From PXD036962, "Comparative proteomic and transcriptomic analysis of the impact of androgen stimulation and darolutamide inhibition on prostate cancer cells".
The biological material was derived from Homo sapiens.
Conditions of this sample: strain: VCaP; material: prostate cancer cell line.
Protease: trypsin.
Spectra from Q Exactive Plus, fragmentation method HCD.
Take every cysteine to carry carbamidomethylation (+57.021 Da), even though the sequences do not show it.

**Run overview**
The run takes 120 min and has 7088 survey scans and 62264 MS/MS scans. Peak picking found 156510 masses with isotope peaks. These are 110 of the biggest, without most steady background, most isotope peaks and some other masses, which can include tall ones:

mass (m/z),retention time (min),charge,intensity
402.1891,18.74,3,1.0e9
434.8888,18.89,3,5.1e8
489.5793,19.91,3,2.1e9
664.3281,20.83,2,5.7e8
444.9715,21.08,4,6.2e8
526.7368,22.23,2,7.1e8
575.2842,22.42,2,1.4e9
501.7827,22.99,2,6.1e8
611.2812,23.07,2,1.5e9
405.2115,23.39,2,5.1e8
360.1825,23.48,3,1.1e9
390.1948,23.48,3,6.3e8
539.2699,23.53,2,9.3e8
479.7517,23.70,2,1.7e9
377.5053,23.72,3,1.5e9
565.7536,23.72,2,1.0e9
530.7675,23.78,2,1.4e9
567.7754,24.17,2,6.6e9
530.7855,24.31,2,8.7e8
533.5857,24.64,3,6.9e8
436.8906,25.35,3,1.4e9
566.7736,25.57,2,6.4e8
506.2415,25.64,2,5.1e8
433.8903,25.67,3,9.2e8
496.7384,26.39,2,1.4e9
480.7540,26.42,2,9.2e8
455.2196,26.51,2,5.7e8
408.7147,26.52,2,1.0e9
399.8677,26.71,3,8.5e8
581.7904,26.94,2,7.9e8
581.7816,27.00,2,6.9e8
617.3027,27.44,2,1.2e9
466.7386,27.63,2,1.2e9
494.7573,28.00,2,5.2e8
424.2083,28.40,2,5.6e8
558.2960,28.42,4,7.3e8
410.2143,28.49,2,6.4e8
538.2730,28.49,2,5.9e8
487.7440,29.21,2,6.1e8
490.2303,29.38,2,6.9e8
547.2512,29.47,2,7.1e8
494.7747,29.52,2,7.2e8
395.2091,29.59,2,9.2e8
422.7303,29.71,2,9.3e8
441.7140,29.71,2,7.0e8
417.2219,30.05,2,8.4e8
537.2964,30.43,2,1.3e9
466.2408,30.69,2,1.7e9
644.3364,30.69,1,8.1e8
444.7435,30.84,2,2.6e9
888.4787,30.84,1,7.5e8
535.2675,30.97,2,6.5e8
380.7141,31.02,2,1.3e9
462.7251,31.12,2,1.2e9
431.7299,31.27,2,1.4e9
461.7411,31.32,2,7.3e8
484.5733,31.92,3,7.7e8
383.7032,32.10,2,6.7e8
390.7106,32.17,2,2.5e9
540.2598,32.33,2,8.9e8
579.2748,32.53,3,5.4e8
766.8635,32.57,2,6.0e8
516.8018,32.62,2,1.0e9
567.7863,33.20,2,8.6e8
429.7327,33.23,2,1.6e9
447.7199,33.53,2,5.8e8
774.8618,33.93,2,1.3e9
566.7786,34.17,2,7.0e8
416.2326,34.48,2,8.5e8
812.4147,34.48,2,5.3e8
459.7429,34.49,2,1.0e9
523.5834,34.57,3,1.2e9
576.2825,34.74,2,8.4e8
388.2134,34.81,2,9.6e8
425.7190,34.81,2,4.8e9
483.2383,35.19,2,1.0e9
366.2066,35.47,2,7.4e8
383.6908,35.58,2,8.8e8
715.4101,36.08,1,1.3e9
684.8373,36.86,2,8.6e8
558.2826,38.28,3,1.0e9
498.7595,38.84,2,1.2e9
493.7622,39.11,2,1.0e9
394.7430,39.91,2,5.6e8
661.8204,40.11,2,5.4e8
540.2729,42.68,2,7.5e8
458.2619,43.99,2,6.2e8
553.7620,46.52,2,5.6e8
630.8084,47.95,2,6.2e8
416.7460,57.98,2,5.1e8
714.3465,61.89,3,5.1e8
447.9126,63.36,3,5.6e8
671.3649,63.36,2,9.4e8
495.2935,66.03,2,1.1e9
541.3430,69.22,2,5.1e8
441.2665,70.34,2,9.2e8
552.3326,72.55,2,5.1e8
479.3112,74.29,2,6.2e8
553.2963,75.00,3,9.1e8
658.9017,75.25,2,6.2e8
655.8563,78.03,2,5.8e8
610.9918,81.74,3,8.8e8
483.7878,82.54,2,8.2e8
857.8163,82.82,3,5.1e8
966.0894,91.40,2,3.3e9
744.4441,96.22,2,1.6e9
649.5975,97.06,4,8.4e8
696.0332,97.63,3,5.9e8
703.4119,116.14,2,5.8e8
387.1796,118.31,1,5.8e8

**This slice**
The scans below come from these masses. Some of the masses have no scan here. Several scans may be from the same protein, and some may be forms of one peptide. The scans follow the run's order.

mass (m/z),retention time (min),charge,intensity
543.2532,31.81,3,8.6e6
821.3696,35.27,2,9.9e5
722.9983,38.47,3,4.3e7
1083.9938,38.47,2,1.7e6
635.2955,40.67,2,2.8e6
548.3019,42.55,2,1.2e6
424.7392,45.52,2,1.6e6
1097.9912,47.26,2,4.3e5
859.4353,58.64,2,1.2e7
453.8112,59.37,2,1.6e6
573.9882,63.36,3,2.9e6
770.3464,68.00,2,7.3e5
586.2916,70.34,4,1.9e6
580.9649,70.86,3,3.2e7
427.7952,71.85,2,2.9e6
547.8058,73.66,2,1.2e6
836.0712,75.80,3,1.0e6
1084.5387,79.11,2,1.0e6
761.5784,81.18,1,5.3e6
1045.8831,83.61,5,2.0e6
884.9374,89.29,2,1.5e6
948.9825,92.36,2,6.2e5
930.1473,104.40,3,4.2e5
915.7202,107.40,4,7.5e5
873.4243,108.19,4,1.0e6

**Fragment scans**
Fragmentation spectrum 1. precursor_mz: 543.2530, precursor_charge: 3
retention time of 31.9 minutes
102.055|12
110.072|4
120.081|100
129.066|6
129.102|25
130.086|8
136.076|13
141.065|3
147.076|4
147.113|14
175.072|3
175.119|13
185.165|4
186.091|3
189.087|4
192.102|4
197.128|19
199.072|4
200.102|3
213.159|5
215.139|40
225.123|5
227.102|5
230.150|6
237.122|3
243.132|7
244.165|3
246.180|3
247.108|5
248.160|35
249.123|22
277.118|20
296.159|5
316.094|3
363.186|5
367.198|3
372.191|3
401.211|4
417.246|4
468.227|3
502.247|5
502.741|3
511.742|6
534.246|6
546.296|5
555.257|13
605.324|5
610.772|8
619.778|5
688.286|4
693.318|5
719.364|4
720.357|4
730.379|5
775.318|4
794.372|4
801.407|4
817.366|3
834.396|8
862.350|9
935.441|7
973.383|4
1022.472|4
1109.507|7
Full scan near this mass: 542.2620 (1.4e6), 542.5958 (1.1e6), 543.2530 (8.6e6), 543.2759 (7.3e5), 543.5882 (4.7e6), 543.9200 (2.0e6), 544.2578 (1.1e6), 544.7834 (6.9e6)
Candidates, best first: {"ELFESSTNN[Deamidated]NKDTK": "more likely than not", "ELFESSTN[Deamidated]NNKDTK": "less likely"}
The site of the modification is ambiguous.
Protein: Unconventional myosin-VI (MYO6, Q9UM54)
Explained peaks (best match):
147.113 → y1
248.160 → y2
363.186 → y3
605.324 → y5
720.357 → y6
834.396 → y7
935.441 → y8
468.227 → y8(2+)
1022.472 → y9
511.742 → y9(2+)
1109.507 → y10
555.257 → y10(2+)
619.778 → y11(2+)
243.132 → b2
693.318 → b6
129.102 → y1-H2O
130.086 → y1-NH3
230.150 → y2-H2O
817.366 → y7-NH3
502.741 → y9-H2O(2+)
610.772 → y11-H2O(2+)
225.123 → b2-H2O
372.191 → b3-H2O
102.055 → a1
215.139 → a2
147.076 → SS-CO internal
175.072 → SS internal
189.087 → ST internal
249.123 → FE-CO internal
277.118 → FE internal
120.081 → immonium F

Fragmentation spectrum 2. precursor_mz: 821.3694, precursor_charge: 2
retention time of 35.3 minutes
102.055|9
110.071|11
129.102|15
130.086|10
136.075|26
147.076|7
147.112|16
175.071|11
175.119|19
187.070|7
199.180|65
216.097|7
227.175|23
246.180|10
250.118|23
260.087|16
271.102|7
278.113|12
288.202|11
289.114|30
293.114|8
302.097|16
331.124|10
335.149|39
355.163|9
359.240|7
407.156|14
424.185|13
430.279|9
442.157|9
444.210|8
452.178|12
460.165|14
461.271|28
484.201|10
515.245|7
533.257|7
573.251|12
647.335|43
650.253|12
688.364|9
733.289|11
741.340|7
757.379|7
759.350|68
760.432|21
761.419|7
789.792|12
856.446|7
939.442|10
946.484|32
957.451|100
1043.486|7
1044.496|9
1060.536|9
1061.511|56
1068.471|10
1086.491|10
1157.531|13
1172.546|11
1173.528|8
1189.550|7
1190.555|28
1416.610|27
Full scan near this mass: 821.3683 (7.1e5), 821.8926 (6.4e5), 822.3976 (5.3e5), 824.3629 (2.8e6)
Candidates, best first: {"SSNYEN[Deamidated]GEIGESQVK": "almost certain"}
Protein: Inositol 1,4,5-trisphosphate-gated calcium channel ITPR2 (ITPR2, Q14571)
Explained peaks:
147.112 → y1
246.180 → y2
461.271 → y4
647.335 → y6
946.484 → y9
1061.511 → y10
1190.555 → y11
175.071 → b2
289.114 → b3
452.178 → b4
129.102 → y1-H2O
130.086 → y1-NH3
1172.546 → y11-H2O
1173.528 → y11-NH3
271.102 → b3-H2O
147.076 → a2
424.185 → a4
302.097 → EN[Deamidated]G internal
407.156 → NYE internal
444.210 → ESQV internal
102.055 → immonium E
136.075 → immonium Y

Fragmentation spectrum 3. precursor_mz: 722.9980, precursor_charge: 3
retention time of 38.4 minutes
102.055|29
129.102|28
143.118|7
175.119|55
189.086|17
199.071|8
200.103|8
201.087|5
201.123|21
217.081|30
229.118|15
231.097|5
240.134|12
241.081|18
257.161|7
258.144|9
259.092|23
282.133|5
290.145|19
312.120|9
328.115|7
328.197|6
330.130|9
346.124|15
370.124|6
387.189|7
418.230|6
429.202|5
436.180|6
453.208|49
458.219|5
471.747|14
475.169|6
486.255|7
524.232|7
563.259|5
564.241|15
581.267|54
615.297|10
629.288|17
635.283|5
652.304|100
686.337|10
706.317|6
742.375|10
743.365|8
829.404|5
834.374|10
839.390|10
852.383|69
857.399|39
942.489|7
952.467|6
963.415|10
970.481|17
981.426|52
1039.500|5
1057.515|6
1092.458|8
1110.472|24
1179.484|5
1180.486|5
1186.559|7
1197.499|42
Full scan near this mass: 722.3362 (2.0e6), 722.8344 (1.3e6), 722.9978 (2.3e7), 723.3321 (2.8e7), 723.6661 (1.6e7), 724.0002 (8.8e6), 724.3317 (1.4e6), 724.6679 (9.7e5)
Candidates, best first: {"VEKEEAGGGISEEEAAQYDR": "almost certain"}
Protein: SUMO-activating enzyme subunit 1 (SAE1, Q9UBE0)
Explained peaks:
175.119 → y1
290.145 → y2
453.208 → y3
581.267 → y4
652.304 → y5
852.383 → y7
981.426 → y8
1110.472 → y9
1197.499 → y10
229.118 → b2
486.255 → b4
615.297 → b5
686.337 → b6
857.399 → b9
429.202 → b9(2+)
970.481 → b10
1057.515 → b11
1186.559 → b12
436.180 → y3-NH3
563.259 → y4-H2O
564.241 → y4-NH3
282.133 → y4-H2O(2+)
635.283 → y5-NH3
706.317 → y6-NH3
834.374 → y7-H2O
963.415 → y8-H2O
1092.458 → y9-H2O
1179.484 → y10-H2O
839.390 → b9-H2O
952.467 → b10-H2O
1039.500 → b11-H2O
201.123 → a2
829.404 → a9
942.489 → a10
189.086 → SE-CO internal
199.071 → SE-H2O internal
200.103 → AQ internal
201.087 → EA internal
217.081 → SE internal
231.097 → EE-CO internal
240.134 → EK-H2O internal
241.081 → EE-H2O internal
258.144 → EK internal
259.092 → EE internal
312.120 → EEA-H2O internal
328.115 → SEE-H2O internal
330.130 → EEA internal
346.124 → SEE internal
387.189 → EKE internal
475.169 → SEEE internal
102.055 → immonium E
1180.486 → y10-H2O iso1

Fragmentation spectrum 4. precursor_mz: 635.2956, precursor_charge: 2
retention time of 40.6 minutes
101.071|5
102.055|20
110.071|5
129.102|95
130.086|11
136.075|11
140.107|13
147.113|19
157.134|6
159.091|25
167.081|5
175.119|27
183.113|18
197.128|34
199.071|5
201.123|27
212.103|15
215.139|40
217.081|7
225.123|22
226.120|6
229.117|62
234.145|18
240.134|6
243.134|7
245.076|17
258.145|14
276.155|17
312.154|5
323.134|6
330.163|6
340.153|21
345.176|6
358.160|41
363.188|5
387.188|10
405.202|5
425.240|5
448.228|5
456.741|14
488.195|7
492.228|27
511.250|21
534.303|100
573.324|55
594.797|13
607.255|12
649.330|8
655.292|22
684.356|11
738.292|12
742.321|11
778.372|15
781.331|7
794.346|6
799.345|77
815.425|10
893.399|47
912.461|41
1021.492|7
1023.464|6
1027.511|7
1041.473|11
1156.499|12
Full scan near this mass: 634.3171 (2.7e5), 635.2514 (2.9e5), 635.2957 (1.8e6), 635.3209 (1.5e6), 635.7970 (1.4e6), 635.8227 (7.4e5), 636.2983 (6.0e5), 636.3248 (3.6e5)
Candidates, best first: {"LDEIGSYSEEK": "almost certain"}
Protein: HMG domain-containing protein 3 (HMGXB3, Q12766)
Explained peaks:
147.113 → y1
276.155 → y2
492.228 → y4
655.292 → y5
742.321 → y6
799.345 → y7
1041.473 → y9
1156.499 → y10
229.117 → b2
358.160 → b3
129.102 → y1-H2O
130.086 → y1-NH3
258.145 → y2-H2O
387.188 → y3-H2O
781.331 → y7-H2O
1023.464 → y9-H2O
340.153 → b3-H2O
201.123 → a2
330.163 → a3
102.055 → immonium E
136.075 → immonium Y
Probable second peptide in the scan: ELDPNQPLESK, 2+, precursor 635.32. Ions: y2 234.145, b2 243.134, y3 363.188, y5 573.324, y7 815.425, y9 1027.511

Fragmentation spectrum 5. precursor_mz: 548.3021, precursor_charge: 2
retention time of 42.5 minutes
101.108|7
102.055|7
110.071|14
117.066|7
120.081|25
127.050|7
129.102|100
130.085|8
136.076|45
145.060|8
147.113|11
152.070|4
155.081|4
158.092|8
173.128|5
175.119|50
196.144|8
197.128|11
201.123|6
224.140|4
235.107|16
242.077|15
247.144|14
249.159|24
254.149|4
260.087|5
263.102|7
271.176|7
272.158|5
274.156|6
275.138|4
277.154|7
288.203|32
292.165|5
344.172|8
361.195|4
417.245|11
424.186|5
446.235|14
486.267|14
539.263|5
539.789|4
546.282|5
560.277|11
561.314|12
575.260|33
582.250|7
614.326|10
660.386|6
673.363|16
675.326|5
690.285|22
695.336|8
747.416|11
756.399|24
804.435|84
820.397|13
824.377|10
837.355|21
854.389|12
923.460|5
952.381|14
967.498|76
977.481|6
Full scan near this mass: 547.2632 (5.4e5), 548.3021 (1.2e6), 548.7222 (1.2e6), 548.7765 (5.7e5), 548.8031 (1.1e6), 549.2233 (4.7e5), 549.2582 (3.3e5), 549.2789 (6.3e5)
Candidates, best first: {"KYGSVTVWR": "almost certain"}
Protein: Serine/threonine-protein phosphatase 4 catalytic subunit (PPP4C, P60510)
Explained peaks:
175.119 → y1
361.195 → y2
561.314 → y4
660.386 → y5
747.416 → y6
804.435 → y7
967.498 → y8
292.165 → b2
158.092 → y1-NH3
344.172 → y2-NH3
272.158 → y4-H2O(2+)
274.156 → b2-H2O
275.138 → b2-NH3
101.108 → a1
539.789 → p-NH3(2+)
486.267 → VTVW internal
136.076 → immonium Y

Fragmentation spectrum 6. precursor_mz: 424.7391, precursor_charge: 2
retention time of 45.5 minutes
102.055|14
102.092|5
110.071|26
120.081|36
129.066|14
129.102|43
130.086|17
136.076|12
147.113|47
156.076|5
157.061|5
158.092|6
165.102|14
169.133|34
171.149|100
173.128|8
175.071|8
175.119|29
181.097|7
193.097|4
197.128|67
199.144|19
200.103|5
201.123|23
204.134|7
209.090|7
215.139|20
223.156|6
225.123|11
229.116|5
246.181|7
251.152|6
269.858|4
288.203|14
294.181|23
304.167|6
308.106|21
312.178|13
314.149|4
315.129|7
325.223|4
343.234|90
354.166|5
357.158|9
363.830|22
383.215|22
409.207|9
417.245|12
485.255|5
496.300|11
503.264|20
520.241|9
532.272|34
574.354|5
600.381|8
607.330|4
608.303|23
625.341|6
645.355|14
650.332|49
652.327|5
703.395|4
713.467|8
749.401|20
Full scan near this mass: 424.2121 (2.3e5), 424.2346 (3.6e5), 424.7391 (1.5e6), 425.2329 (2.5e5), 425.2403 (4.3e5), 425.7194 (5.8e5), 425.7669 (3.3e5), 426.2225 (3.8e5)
Candidates, best first: {"VVFCPVK": "almost certain"}
Protein: SUMO-activating enzyme subunit 1 (SAE1, Q9UBE0)
Explained peaks:
147.113 → y1
246.181 → y2
343.234 → y3
503.264 → y4
650.332 → y5
749.401 → y6
199.144 → b2
129.102 → y1-H2O
130.086 → y1-NH3
325.223 → y3-H2O
485.255 → y4-H2O
171.149 → a2
357.158 → CPV internal
120.081 → immonium F

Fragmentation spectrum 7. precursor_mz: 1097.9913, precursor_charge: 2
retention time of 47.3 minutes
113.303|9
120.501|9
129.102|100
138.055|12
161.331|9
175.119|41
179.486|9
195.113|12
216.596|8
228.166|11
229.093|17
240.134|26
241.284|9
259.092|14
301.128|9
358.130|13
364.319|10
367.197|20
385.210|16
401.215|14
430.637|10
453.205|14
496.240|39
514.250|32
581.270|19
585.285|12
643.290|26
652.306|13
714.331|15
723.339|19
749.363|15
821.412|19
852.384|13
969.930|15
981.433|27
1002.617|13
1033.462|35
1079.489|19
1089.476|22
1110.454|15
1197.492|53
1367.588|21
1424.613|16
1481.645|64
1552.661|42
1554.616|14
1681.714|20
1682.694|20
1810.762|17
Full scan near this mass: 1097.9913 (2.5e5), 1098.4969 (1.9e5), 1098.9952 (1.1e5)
Relative to scan 3, the neutral mass is about 28.00 Da heavier. Recurring here: scan 3's y1, y3, y4, y5, y7, y8, y9 and y10. Shifted by that mass: scan 3's b4 to 514.250, b5 to 643.290, b6 to 714.331.
Candidates, best first: {"[Formyl]-VEKEEAGGGISEEEAAQYDR": "highly likely"}
Protein: SUMO-activating enzyme subunit 1 (SAE1, Q9UBE0)
Explained peaks:
175.119 → y1
453.205 → y3
581.270 → y4
652.306 → y5
723.339 → y6
852.384 → y7
981.433 → y8
1110.454 → y9
1197.492 → y10
1367.588 → y12
1424.613 → y13
1481.645 → y14
1552.661 → y15
1681.714 → y16
1810.762 → y17
969.930 → y18(2+)
385.210 → b3
514.250 → b4
643.290 → b5
714.331 → b6
367.197 → b3-H2O
496.240 → b4-H2O
1089.476 → p-NH3(2+)
259.092 → EE internal

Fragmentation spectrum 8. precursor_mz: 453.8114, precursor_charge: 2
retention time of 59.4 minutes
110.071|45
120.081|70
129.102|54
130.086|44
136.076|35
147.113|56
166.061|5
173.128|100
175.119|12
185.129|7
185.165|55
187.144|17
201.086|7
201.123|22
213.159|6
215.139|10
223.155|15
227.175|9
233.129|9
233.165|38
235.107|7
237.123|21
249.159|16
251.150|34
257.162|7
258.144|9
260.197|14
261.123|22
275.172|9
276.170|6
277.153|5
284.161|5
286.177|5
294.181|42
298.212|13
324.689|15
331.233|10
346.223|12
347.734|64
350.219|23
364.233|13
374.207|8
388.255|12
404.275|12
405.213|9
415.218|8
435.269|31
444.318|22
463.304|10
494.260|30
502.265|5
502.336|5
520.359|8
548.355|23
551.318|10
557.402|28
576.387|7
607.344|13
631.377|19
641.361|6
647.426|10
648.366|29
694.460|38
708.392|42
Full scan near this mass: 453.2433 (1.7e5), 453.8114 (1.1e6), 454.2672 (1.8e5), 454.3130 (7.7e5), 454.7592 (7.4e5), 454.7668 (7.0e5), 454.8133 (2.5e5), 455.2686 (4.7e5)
Candidates, best first: {"VIHLLALK": "almost certain"}
Protein: RNA polymerase II elongation factor ELL2 (ELL2, O00472)
Explained peaks:
147.113 → y1
260.197 → y2
331.233 → y3
444.318 → y4
557.402 → y5
694.460 → y6
347.734 → y6(2+)
404.275 → y7(2+)
213.159 → b2
350.219 → b3
463.304 → b4
576.387 → b5
647.426 → b6
129.102 → y1-H2O
130.086 → y1-NH3
185.165 → a2
298.212 → LLA internal
364.233 → IHL internal
435.269 → HLLA internal
110.071 → immonium H

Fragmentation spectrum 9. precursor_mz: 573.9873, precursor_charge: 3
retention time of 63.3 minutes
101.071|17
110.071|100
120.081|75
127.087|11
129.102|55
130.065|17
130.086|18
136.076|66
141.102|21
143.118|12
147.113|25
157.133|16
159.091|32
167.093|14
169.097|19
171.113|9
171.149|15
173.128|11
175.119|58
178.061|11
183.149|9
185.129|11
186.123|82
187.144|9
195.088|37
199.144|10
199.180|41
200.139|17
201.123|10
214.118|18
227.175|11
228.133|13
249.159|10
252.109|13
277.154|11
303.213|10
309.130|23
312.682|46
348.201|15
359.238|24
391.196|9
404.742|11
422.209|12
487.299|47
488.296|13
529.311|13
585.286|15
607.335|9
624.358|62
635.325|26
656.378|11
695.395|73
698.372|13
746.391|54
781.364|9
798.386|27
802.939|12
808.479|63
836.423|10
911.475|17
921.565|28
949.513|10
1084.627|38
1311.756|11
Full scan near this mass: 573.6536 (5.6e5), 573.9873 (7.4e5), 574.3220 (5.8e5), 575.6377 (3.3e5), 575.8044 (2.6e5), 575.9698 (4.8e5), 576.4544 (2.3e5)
Candidates, best first: {"NVGHNIYILAHQLAR as its M+1 isotope": "highly likely"}
Protein: Inositol 1,4,5-trisphosphate-gated calcium channel ITPR1 (ITPR1, Q14643)
Explained peaks:
175.119 → y1
359.238 → y3
487.299 → y4
624.358 → y5
312.682 → y5(2+)
695.395 → y6
348.201 → y6(2+)
808.479 → y7
404.742 → y7(2+)
921.565 → y8
1084.627 → y9
1311.756 → y11
656.378 → y11(2+)
214.118 → b2
635.325 → b6
798.386 → b7
911.475 → b8
607.335 → y5-NH3
781.364 → b7-NH3
186.123 → a2
157.133 → LA-CO internal
167.093 → GH-CO internal
185.129 → LA internal
195.088 → GH internal
199.180 → IL-CO internal
200.139 → NI-CO internal
227.175 → IL internal
228.133 → NI internal
249.159 → IY-CO internal
252.109 → HN internal
277.154 → IY internal
309.130 → GHN internal
391.196 → NIY internal
101.071 → immonium Q
110.071 → immonium H
136.076 → immonium Y

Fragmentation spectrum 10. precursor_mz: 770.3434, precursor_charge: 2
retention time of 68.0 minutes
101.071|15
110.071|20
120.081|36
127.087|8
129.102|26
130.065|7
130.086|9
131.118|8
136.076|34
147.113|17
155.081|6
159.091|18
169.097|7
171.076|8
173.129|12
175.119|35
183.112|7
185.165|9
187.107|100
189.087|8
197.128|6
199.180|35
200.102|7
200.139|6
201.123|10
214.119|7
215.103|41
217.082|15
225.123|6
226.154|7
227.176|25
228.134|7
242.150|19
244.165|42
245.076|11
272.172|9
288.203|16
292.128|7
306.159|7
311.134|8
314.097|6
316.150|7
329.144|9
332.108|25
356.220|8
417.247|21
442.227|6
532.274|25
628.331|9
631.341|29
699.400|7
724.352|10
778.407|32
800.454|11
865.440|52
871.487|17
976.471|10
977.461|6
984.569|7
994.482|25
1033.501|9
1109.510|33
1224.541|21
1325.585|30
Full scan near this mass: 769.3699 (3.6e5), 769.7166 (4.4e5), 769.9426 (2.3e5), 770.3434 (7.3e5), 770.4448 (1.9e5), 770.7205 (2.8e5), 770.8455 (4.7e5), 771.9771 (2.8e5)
Candidates, best first: {"DVTDDESFVDELR": "almost certain"}
Protein: Sorting nexin-14 (SNX14, Q9Y5W7)
Explained peaks:
175.119 → y1
288.203 → y2
417.247 → y3
532.274 → y4
631.341 → y5
778.407 → y6
865.440 → y7
994.482 → y8
1109.510 → y9
1224.541 → y10
1325.585 → y11
215.103 → b2
316.150 → b3
976.471 → y8-H2O
977.461 → y8-NH3
187.107 → a2
173.129 → VT-CO internal
183.112 → VT-H2O internal
189.087 → TD-CO internal
201.123 → VT internal
217.082 → TD internal
245.076 → DE internal
314.097 → TDD-H2O internal
332.108 → TDD internal
120.081 → immonium F

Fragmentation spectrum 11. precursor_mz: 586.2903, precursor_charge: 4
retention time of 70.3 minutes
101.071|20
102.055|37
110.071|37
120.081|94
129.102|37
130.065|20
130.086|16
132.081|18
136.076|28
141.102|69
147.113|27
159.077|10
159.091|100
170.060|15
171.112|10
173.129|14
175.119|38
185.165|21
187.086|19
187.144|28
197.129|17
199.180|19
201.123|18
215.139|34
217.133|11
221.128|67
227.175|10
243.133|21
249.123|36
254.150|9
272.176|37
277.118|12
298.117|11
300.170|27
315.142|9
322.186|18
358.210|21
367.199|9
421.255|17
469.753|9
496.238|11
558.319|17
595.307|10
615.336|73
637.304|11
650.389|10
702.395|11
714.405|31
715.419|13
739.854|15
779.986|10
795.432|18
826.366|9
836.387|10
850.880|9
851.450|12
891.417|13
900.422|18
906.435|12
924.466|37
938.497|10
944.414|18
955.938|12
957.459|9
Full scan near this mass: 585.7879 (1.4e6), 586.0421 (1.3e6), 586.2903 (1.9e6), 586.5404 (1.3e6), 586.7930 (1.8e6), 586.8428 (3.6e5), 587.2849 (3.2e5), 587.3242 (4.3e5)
Candidates, best first: unknown

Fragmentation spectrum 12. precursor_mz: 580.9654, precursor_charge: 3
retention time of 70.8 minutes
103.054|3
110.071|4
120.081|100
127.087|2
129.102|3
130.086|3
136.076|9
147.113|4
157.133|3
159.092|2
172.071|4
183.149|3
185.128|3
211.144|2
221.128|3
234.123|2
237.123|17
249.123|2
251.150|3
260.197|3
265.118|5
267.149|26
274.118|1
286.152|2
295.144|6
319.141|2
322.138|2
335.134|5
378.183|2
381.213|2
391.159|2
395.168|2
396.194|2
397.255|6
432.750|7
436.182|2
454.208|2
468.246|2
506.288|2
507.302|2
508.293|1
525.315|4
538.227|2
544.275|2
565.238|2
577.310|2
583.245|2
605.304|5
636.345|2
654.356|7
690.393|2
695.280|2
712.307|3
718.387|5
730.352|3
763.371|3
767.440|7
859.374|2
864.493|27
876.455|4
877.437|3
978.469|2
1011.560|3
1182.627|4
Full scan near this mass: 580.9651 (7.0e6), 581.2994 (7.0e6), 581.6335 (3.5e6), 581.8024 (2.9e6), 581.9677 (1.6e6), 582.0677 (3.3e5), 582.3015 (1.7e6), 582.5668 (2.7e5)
Candidates, best first: {"FFTYGNFPLEQHLK": "almost certain"}
Protein: Presequence protease, mitochondrial (PITRM1, Q5JRX3)
Explained peaks:
147.113 → y1
260.197 → y2
397.255 → y3
525.315 → y4
654.356 → y5
767.440 → y6
864.493 → y7
432.750 → y7(2+)
1011.560 → y8
506.288 → y8(2+)
1182.627 → y10
295.144 → b2
396.194 → b3
129.102 → y1-H2O
130.086 → y1-NH3
507.302 → y4-H2O
636.345 → y5-H2O
378.183 → b3-H2O
712.307 → b6-H2O
859.374 → b7-H2O
267.149 → a2
172.071 → GN internal
183.149 → PL-CO internal
211.144 → PL internal
221.128 → FT-CO internal
237.123 → TY-CO internal
249.123 → FT internal
251.150 → HL internal
265.118 → TY internal
319.141 → GNF internal
322.138 → TYG internal
335.134 → YGN internal
395.168 → EQH internal
436.182 → TYGN internal
468.246 → PLEQ internal
605.304 → PLEQH internal
718.387 → PLEQHL internal
110.071 → immonium H
120.081 → immonium F
136.076 → immonium Y

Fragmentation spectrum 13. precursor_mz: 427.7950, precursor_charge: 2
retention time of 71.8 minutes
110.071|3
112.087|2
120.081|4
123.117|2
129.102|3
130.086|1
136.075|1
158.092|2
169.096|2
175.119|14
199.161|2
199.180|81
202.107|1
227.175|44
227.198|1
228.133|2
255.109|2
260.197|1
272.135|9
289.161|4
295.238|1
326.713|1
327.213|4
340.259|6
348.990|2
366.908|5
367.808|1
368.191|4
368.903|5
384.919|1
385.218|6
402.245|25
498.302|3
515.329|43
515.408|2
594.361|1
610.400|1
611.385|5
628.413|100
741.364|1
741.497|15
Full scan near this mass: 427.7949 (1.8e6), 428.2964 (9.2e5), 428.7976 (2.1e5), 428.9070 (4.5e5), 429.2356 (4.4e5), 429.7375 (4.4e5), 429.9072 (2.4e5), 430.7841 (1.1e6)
Candidates, best first: {"ILLLLNR": "more likely than not", "LLLLLNR": "less likely"}
I/L variants: identical fragment masses.
Protein: General transcription factor 3C polypeptide 1 (GTF3C1, Q12789) (or a close relative)
Explained peaks (best match):
175.119 → y1
289.161 → y2
402.245 → y3
515.329 → y4
628.413 → y5
741.497 → y6
227.175 → b2
340.259 → b3
158.092 → y1-NH3
272.135 → y2-NH3
385.218 → y3-NH3
498.302 → y4-NH3
611.385 → y5-NH3
199.180 → a2
228.133 → LN internal
112.087 → immonium R-NH3

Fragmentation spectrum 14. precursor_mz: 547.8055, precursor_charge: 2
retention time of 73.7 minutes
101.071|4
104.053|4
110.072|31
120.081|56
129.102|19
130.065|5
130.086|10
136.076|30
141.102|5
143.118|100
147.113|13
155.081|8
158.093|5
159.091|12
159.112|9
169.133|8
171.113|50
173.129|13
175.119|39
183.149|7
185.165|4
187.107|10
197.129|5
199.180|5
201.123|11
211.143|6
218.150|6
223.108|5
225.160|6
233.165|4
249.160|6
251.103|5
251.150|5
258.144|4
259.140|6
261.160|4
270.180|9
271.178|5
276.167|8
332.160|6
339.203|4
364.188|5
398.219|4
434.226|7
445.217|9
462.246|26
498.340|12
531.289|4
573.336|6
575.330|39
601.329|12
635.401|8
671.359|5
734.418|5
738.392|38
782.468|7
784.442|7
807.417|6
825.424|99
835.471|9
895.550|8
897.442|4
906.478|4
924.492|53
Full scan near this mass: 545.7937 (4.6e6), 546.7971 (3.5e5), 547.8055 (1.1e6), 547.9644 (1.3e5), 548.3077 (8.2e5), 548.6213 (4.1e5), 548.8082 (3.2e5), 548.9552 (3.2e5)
Candidates, best first: {"GIVSYLWTR": "almost certain"}
Protein: Dyslexia-associated protein KIAA0319-like protein (KIAA0319L, Q8IZA0)
Explained peaks:
175.119 → y1
276.167 → y2
462.246 → y3
575.330 → y4
738.392 → y5
825.424 → y6
924.492 → y7
171.113 → b2
270.180 → b3
158.093 → y1-NH3
259.140 → y2-NH3
445.217 → y3-NH3
807.417 → y6-H2O
906.478 → y7-H2O
339.203 → b4-H2O
143.118 → a2
159.112 → VS-CO internal
187.107 → VS internal
223.108 → SY-CO internal
251.103 → SY internal
364.188 → SYL internal
136.076 → immonium Y
159.091 → immonium W

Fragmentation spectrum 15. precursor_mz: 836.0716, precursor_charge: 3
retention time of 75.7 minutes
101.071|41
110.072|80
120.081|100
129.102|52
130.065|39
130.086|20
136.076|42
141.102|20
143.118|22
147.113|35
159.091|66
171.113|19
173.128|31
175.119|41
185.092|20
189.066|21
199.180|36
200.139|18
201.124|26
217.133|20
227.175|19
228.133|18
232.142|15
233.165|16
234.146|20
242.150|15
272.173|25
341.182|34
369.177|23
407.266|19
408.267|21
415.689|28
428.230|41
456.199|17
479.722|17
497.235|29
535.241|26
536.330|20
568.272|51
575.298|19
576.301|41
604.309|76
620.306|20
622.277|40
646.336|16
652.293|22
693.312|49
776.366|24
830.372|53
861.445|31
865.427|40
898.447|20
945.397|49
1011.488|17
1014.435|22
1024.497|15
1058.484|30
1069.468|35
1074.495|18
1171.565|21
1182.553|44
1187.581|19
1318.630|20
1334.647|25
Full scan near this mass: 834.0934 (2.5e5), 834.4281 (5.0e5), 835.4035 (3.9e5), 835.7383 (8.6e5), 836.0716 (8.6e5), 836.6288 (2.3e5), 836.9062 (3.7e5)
Candidates, best first: {"ESGLQAAHPN[Ammonia-loss]SIFLIDHAWTCR": "less likely"}
Protein: Tubulin--tyrosine ligase-like protein 12 (TTLL12, Q14166), if the peptide is right
Explained peaks:
175.119 → y1
622.277 → y4
693.312 → y5
830.372 → y6
415.689 → y6(2+)
945.397 → y7
1058.484 → y8
1171.565 → y9
1318.630 → y10
369.177 → b4-H2O
497.235 → b5-H2O
568.272 → b6-H2O
776.366 → b8-H2O
898.447 → b17-H2O(2+)
101.071 → immonium Q
110.072 → immonium H
120.081 → immonium F
159.091 → immonium W

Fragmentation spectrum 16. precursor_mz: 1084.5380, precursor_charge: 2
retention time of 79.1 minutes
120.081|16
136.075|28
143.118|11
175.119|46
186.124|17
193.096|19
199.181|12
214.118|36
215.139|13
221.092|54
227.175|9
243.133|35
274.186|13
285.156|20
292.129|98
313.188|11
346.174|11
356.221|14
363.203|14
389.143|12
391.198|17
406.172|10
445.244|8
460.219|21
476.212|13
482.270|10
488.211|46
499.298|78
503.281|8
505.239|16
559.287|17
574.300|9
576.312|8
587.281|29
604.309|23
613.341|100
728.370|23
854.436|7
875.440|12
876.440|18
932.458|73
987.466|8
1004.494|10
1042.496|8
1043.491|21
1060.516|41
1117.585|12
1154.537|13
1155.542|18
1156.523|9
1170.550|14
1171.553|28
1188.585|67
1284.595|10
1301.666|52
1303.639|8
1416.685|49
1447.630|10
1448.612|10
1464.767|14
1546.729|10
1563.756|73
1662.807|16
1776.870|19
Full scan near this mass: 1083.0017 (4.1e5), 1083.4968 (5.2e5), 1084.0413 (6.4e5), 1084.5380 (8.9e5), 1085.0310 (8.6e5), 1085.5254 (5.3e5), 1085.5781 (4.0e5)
Candidates, best first: unidentified
Several fragments fit a peptide of similar m/z: IIEYSVYLAIQSSQAGGELK, 2+, precursor 1085.08. Ions: b2 227.175, b3 356.221, y5 503.281, y9 876.440, y11 1117.585, y14 1464.767

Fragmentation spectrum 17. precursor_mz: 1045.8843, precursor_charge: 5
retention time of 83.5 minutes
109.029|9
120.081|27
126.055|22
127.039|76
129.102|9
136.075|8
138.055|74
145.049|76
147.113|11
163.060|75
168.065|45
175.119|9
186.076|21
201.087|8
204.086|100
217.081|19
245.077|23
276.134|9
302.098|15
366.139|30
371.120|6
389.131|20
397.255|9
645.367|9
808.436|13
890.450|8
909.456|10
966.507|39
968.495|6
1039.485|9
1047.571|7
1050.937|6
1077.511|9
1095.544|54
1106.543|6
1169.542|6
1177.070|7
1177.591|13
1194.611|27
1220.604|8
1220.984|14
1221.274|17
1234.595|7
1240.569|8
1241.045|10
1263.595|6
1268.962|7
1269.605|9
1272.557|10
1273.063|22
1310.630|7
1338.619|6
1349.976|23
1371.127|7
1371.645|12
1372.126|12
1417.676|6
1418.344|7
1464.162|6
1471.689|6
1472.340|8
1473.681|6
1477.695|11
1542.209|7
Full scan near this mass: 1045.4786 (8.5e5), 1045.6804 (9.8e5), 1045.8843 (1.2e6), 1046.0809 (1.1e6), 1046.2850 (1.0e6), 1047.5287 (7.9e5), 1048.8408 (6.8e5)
Candidates, best first: {"DEGSPAAGEVLN[Glycan:HexNAc2Hex6]HSDHHPILFLSNLVEGTYTFHLK as its M+2 isotope": "highly likely"}
Protein: Dyslexia-associated protein KIAA0319-like protein (KIAA0319L, Q8IZA0)
Explained peaks:
147.113 → y1
397.255 → y3
645.367 → y5
808.436 → y6
966.507 → y8
1095.544 → y9
1194.611 → y10
245.077 → b2
302.098 → b3
389.131 → b4
1269.605 → b24(2+)
129.102 → y1-H2O
1177.591 → y10-NH3
371.120 → b4-H2O
217.081 → a2
138.055 → HexNAc fragment
168.065 → HexNAc-2H2O
186.076 → HexNAc-H2O
204.086 → HexNAc
366.139 → HexHexNAc
1349.976 → Y1(3+)
1417.676 → Y2(3+)
1471.689 → Y3(3+)
120.081 → immonium F
136.075 → immonium Y

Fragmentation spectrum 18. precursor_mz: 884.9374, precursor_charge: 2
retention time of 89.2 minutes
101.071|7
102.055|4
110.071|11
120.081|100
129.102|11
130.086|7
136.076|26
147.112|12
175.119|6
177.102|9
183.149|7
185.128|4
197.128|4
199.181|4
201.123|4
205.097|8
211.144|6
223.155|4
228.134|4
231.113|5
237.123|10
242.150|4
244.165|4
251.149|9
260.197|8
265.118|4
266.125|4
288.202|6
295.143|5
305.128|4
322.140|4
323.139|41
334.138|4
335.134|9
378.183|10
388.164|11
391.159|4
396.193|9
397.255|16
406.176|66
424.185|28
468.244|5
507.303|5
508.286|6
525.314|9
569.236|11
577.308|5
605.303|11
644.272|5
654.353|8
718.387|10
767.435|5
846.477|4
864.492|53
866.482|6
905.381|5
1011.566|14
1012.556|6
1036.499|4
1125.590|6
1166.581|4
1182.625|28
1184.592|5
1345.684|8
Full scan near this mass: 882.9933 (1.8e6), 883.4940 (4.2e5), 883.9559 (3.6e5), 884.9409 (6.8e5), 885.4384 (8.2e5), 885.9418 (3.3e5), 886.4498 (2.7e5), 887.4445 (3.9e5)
Against scan 12, this peptide measures about 27.99 Da heavier. Recurring here: that scan's y2, y3, y4, y5, y6, y7, y8 and y10. Shifted by that mass: scan 12's b2 to 323.139, b3 to 424.185.
Candidates, best first: {"[Formyl]-FFTYGNFPLEQHLK": "highly likely"}
Protein: Presequence protease, mitochondrial (PITRM1, Q5JRX3)
Explained peaks:
147.112 → y1
260.197 → y2
397.255 → y3
525.314 → y4
654.353 → y5
767.435 → y6
864.492 → y7
1011.566 → y8
1182.625 → y10
1345.684 → y11
323.139 → b2
424.185 → b3
644.272 → b5
905.381 → b7
129.102 → y1-H2O
130.086 → y1-NH3
507.303 → y4-H2O
508.286 → y4-NH3
846.477 → y7-H2O
305.128 → b2-H2O
406.176 → b3-H2O
569.236 → b4-H2O
295.143 → a2
396.193 → a3
183.149 → PL-CO internal
211.144 → PL internal
223.155 → HL-CO internal
237.123 → TY-CO internal
251.149 → HL internal
265.118 → TY internal
266.125 → QH internal
322.140 → TYG internal
335.134 → YGN internal
468.244 → PLEQ internal
605.303 → PLEQH internal
718.387 → PLEQHL internal
101.071 → immonium Q
102.055 → immonium E
110.071 → immonium H
120.081 → immonium F
136.076 → immonium Y

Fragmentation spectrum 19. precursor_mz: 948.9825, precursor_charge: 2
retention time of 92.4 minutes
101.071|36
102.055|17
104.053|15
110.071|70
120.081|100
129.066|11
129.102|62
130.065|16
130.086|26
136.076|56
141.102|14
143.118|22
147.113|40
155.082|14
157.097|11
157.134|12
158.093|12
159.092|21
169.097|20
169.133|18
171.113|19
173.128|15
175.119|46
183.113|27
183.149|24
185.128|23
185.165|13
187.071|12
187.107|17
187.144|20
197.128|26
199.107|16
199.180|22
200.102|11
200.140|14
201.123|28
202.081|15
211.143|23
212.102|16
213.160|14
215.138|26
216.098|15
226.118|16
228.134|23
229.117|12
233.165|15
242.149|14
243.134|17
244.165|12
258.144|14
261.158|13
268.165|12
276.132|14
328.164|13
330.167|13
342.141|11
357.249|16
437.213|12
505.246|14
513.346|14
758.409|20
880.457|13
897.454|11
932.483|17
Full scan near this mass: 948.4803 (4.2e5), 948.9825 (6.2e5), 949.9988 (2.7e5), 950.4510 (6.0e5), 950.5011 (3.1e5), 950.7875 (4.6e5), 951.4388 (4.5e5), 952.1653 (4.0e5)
Candidates, best first: no reliable match

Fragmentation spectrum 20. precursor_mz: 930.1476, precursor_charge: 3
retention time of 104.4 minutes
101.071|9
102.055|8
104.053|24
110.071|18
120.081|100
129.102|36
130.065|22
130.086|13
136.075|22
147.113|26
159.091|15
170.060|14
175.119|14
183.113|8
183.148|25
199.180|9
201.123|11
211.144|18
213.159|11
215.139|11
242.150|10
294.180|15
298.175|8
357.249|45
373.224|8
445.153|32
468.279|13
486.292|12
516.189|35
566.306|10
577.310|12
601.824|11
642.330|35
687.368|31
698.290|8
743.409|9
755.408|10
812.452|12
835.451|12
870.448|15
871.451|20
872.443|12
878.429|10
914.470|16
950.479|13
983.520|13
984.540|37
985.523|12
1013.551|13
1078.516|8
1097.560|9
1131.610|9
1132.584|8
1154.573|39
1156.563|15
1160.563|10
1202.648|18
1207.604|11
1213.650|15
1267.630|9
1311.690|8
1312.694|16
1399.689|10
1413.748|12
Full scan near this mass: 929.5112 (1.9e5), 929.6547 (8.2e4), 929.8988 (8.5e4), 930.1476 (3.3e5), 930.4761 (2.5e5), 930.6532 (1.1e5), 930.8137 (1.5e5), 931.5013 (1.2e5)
Candidates, best first: {"KTINGEDILFAMSTLGFDSYVEPLK": "highly likely"}
Protein: Nuclear transcription factor Y subunit beta (NFYB, P25208)
Explained peaks:
147.113 → y1
357.249 → y3
486.292 → y4
835.451 → y7
950.479 → y8
1097.560 → y9
1154.573 → y10
871.451 → b8
984.540 → b9
1131.610 → b10
566.306 → b10(2+)
1202.648 → b11
601.824 → b11(2+)
129.102 → y1-H2O
130.086 → y1-NH3
468.279 → y4-H2O
1207.604 → b22-H2O(2+)
183.148 → PL-CO internal
211.144 → PL internal
215.139 → TI internal
102.055 → immonium E
104.053 → immonium M
120.081 → immonium F
136.075 → immonium Y

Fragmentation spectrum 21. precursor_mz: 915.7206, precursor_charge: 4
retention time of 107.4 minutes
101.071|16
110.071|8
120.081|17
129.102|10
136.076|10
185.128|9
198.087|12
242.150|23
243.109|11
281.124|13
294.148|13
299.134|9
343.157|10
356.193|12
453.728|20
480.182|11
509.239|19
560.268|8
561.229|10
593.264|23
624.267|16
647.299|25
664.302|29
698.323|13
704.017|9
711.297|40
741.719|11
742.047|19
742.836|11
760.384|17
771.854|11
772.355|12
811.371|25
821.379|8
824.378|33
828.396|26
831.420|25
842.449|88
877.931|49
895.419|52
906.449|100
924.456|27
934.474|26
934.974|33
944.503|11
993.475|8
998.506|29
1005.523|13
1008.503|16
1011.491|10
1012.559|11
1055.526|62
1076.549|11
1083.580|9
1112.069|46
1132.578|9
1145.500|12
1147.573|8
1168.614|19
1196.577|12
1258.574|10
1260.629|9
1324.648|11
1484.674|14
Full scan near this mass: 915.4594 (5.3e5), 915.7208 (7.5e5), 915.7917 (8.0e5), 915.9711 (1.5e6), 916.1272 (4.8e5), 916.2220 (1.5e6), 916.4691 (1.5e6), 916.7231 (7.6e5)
Candidates, best first: {"KEDELNSVDDIHFLVLQNLIQSTLALSDSQM[Oxidation]K": "almost certain"}
Protein: General transcription factor 3C polypeptide 1 (GTF3C1, Q12789)
Explained peaks:
294.148 → y2
509.239 → y4
624.267 → y5
711.297 → y6
824.378 → y7
895.419 → y8
1008.503 → y9
1196.577 → y11
1324.648 → y12
1145.500 → b10
1258.574 → b11
698.323 → b12(2+)
771.854 → b13(2+)
828.396 → b14(2+)
877.931 → b15(2+)
934.474 → b16(2+)
998.506 → b17(2+)
1055.526 → b18(2+)
704.017 → b18(3+)
1112.069 → b19(2+)
741.719 → b19(3+)
1168.614 → b20(2+)
129.102 → y1-H2O
560.268 → y5-CH4SO
647.299 → y6-CH4SO
760.384 → y7-CH4SO
831.420 → y8-CH4SO
1132.578 → y11-CH4SO
944.503 → y17-H2O(2+)
185.128 → LA internal
242.150 → LQ internal
243.109 → QN internal
356.193 → LQN internal
101.071 → immonium Q
110.071 → immonium H
120.081 → immonium F
742.047 → b19(3+) iso1
772.355 → b13(2+) iso1
934.974 → b16(2+) iso1

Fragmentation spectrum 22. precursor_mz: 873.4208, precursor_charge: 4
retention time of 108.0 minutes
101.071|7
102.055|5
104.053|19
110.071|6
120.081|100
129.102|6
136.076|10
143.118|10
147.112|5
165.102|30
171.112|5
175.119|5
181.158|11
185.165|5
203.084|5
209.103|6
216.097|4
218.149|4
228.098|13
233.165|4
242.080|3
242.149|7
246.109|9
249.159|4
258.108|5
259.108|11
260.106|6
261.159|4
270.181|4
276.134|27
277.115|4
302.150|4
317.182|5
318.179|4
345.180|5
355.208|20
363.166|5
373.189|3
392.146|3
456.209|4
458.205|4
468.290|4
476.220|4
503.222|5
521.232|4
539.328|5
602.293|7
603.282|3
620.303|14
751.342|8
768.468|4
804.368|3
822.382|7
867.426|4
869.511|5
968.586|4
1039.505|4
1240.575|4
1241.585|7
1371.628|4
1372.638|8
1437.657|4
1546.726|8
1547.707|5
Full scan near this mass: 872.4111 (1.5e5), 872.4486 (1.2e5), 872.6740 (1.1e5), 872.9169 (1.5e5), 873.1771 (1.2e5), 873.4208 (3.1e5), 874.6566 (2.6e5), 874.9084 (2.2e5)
Candidates, best first: not identified

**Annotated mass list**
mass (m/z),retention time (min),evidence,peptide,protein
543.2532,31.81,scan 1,ELFESSTNN[Deamidated]NKDTK (site uncertain),MYO6
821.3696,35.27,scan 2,SSNYEN[Deamidated]GEIGESQVK,ITPR2
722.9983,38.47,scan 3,VEKEEAGGGISEEEAAQYDR,SAE1
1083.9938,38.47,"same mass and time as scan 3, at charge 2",VEKEEAGGGISEEEAAQYDR,SAE1
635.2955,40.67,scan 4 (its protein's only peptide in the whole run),LDEIGSYSEEK,HMGXB3 (rests on one peptide)
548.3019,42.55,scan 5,KYGSVTVWR,PPP4C
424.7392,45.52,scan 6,VVFCPVK,SAE1
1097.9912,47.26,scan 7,[Formyl]-VEKEEAGGGISEEEAAQYDR,SAE1
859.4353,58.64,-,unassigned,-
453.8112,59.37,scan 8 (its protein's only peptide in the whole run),VIHLLALK,ELL2 (rests on one peptide)
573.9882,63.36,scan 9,NVGHNIYILAHQLAR as its M+1 isotope,ITPR1
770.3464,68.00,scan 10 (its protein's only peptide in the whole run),DVTDDESFVDELR,SNX14 (rests on one peptide)
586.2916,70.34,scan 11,unassigned,-
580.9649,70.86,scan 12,FFTYGNFPLEQHLK,PITRM1
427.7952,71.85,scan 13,ILLLLNR (I or L uncertain),GTF3C1 (or a close relative)
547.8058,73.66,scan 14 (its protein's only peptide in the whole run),GIVSYLWTR,KIAA0319L (rests on one peptide)
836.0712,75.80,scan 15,ESGLQAAHPN[Ammonia-loss]SIFLIDHAWTCR (only a guess),"TTLL12, if the peptide is right"
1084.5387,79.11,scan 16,unassigned,-
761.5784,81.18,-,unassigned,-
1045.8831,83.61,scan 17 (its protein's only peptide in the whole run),DEGSPAAGEVLN[Glycan:HexNAc2Hex6]HSDHHPILFLSNLVEGTYTFHLK as its M+2 isotope,KIAA0319L (rests on one peptide)
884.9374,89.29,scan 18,[Formyl]-FFTYGNFPLEQHLK,PITRM1
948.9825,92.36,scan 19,unassigned,-
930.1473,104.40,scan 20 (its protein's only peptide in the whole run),KTINGEDILFAMSTLGFDSYVEPLK,NFYB (rests on one peptide)
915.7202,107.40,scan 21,KEDELNSVDDIHFLVLQNLIQSTLALSDSQM[Oxidation]K,GTF3C1
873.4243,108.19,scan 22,unassigned,-

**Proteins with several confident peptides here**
- Scans 3, 6 and 7: 2 peptides of SUMO-activating enzyme subunit 1 (SAE1, Q9UBE0). These scans cover residues 2-21 and 211-217 of its 346 residues.
- Scans 13 and 21: 2 peptides of General transcription factor 3C polypeptide 1 (GTF3C1, Q12789). These scans cover residues 240-246 and 1414-1445 of its 2109 residues. 1 of the peptides could also come from a close relative.
- Scans 14 and 17: 2 peptides of Dyslexia-associated protein KIAA0319-like protein (KIAA0319L, Q8IZA0). These scans cover residues 722-765 of its 1049 residues.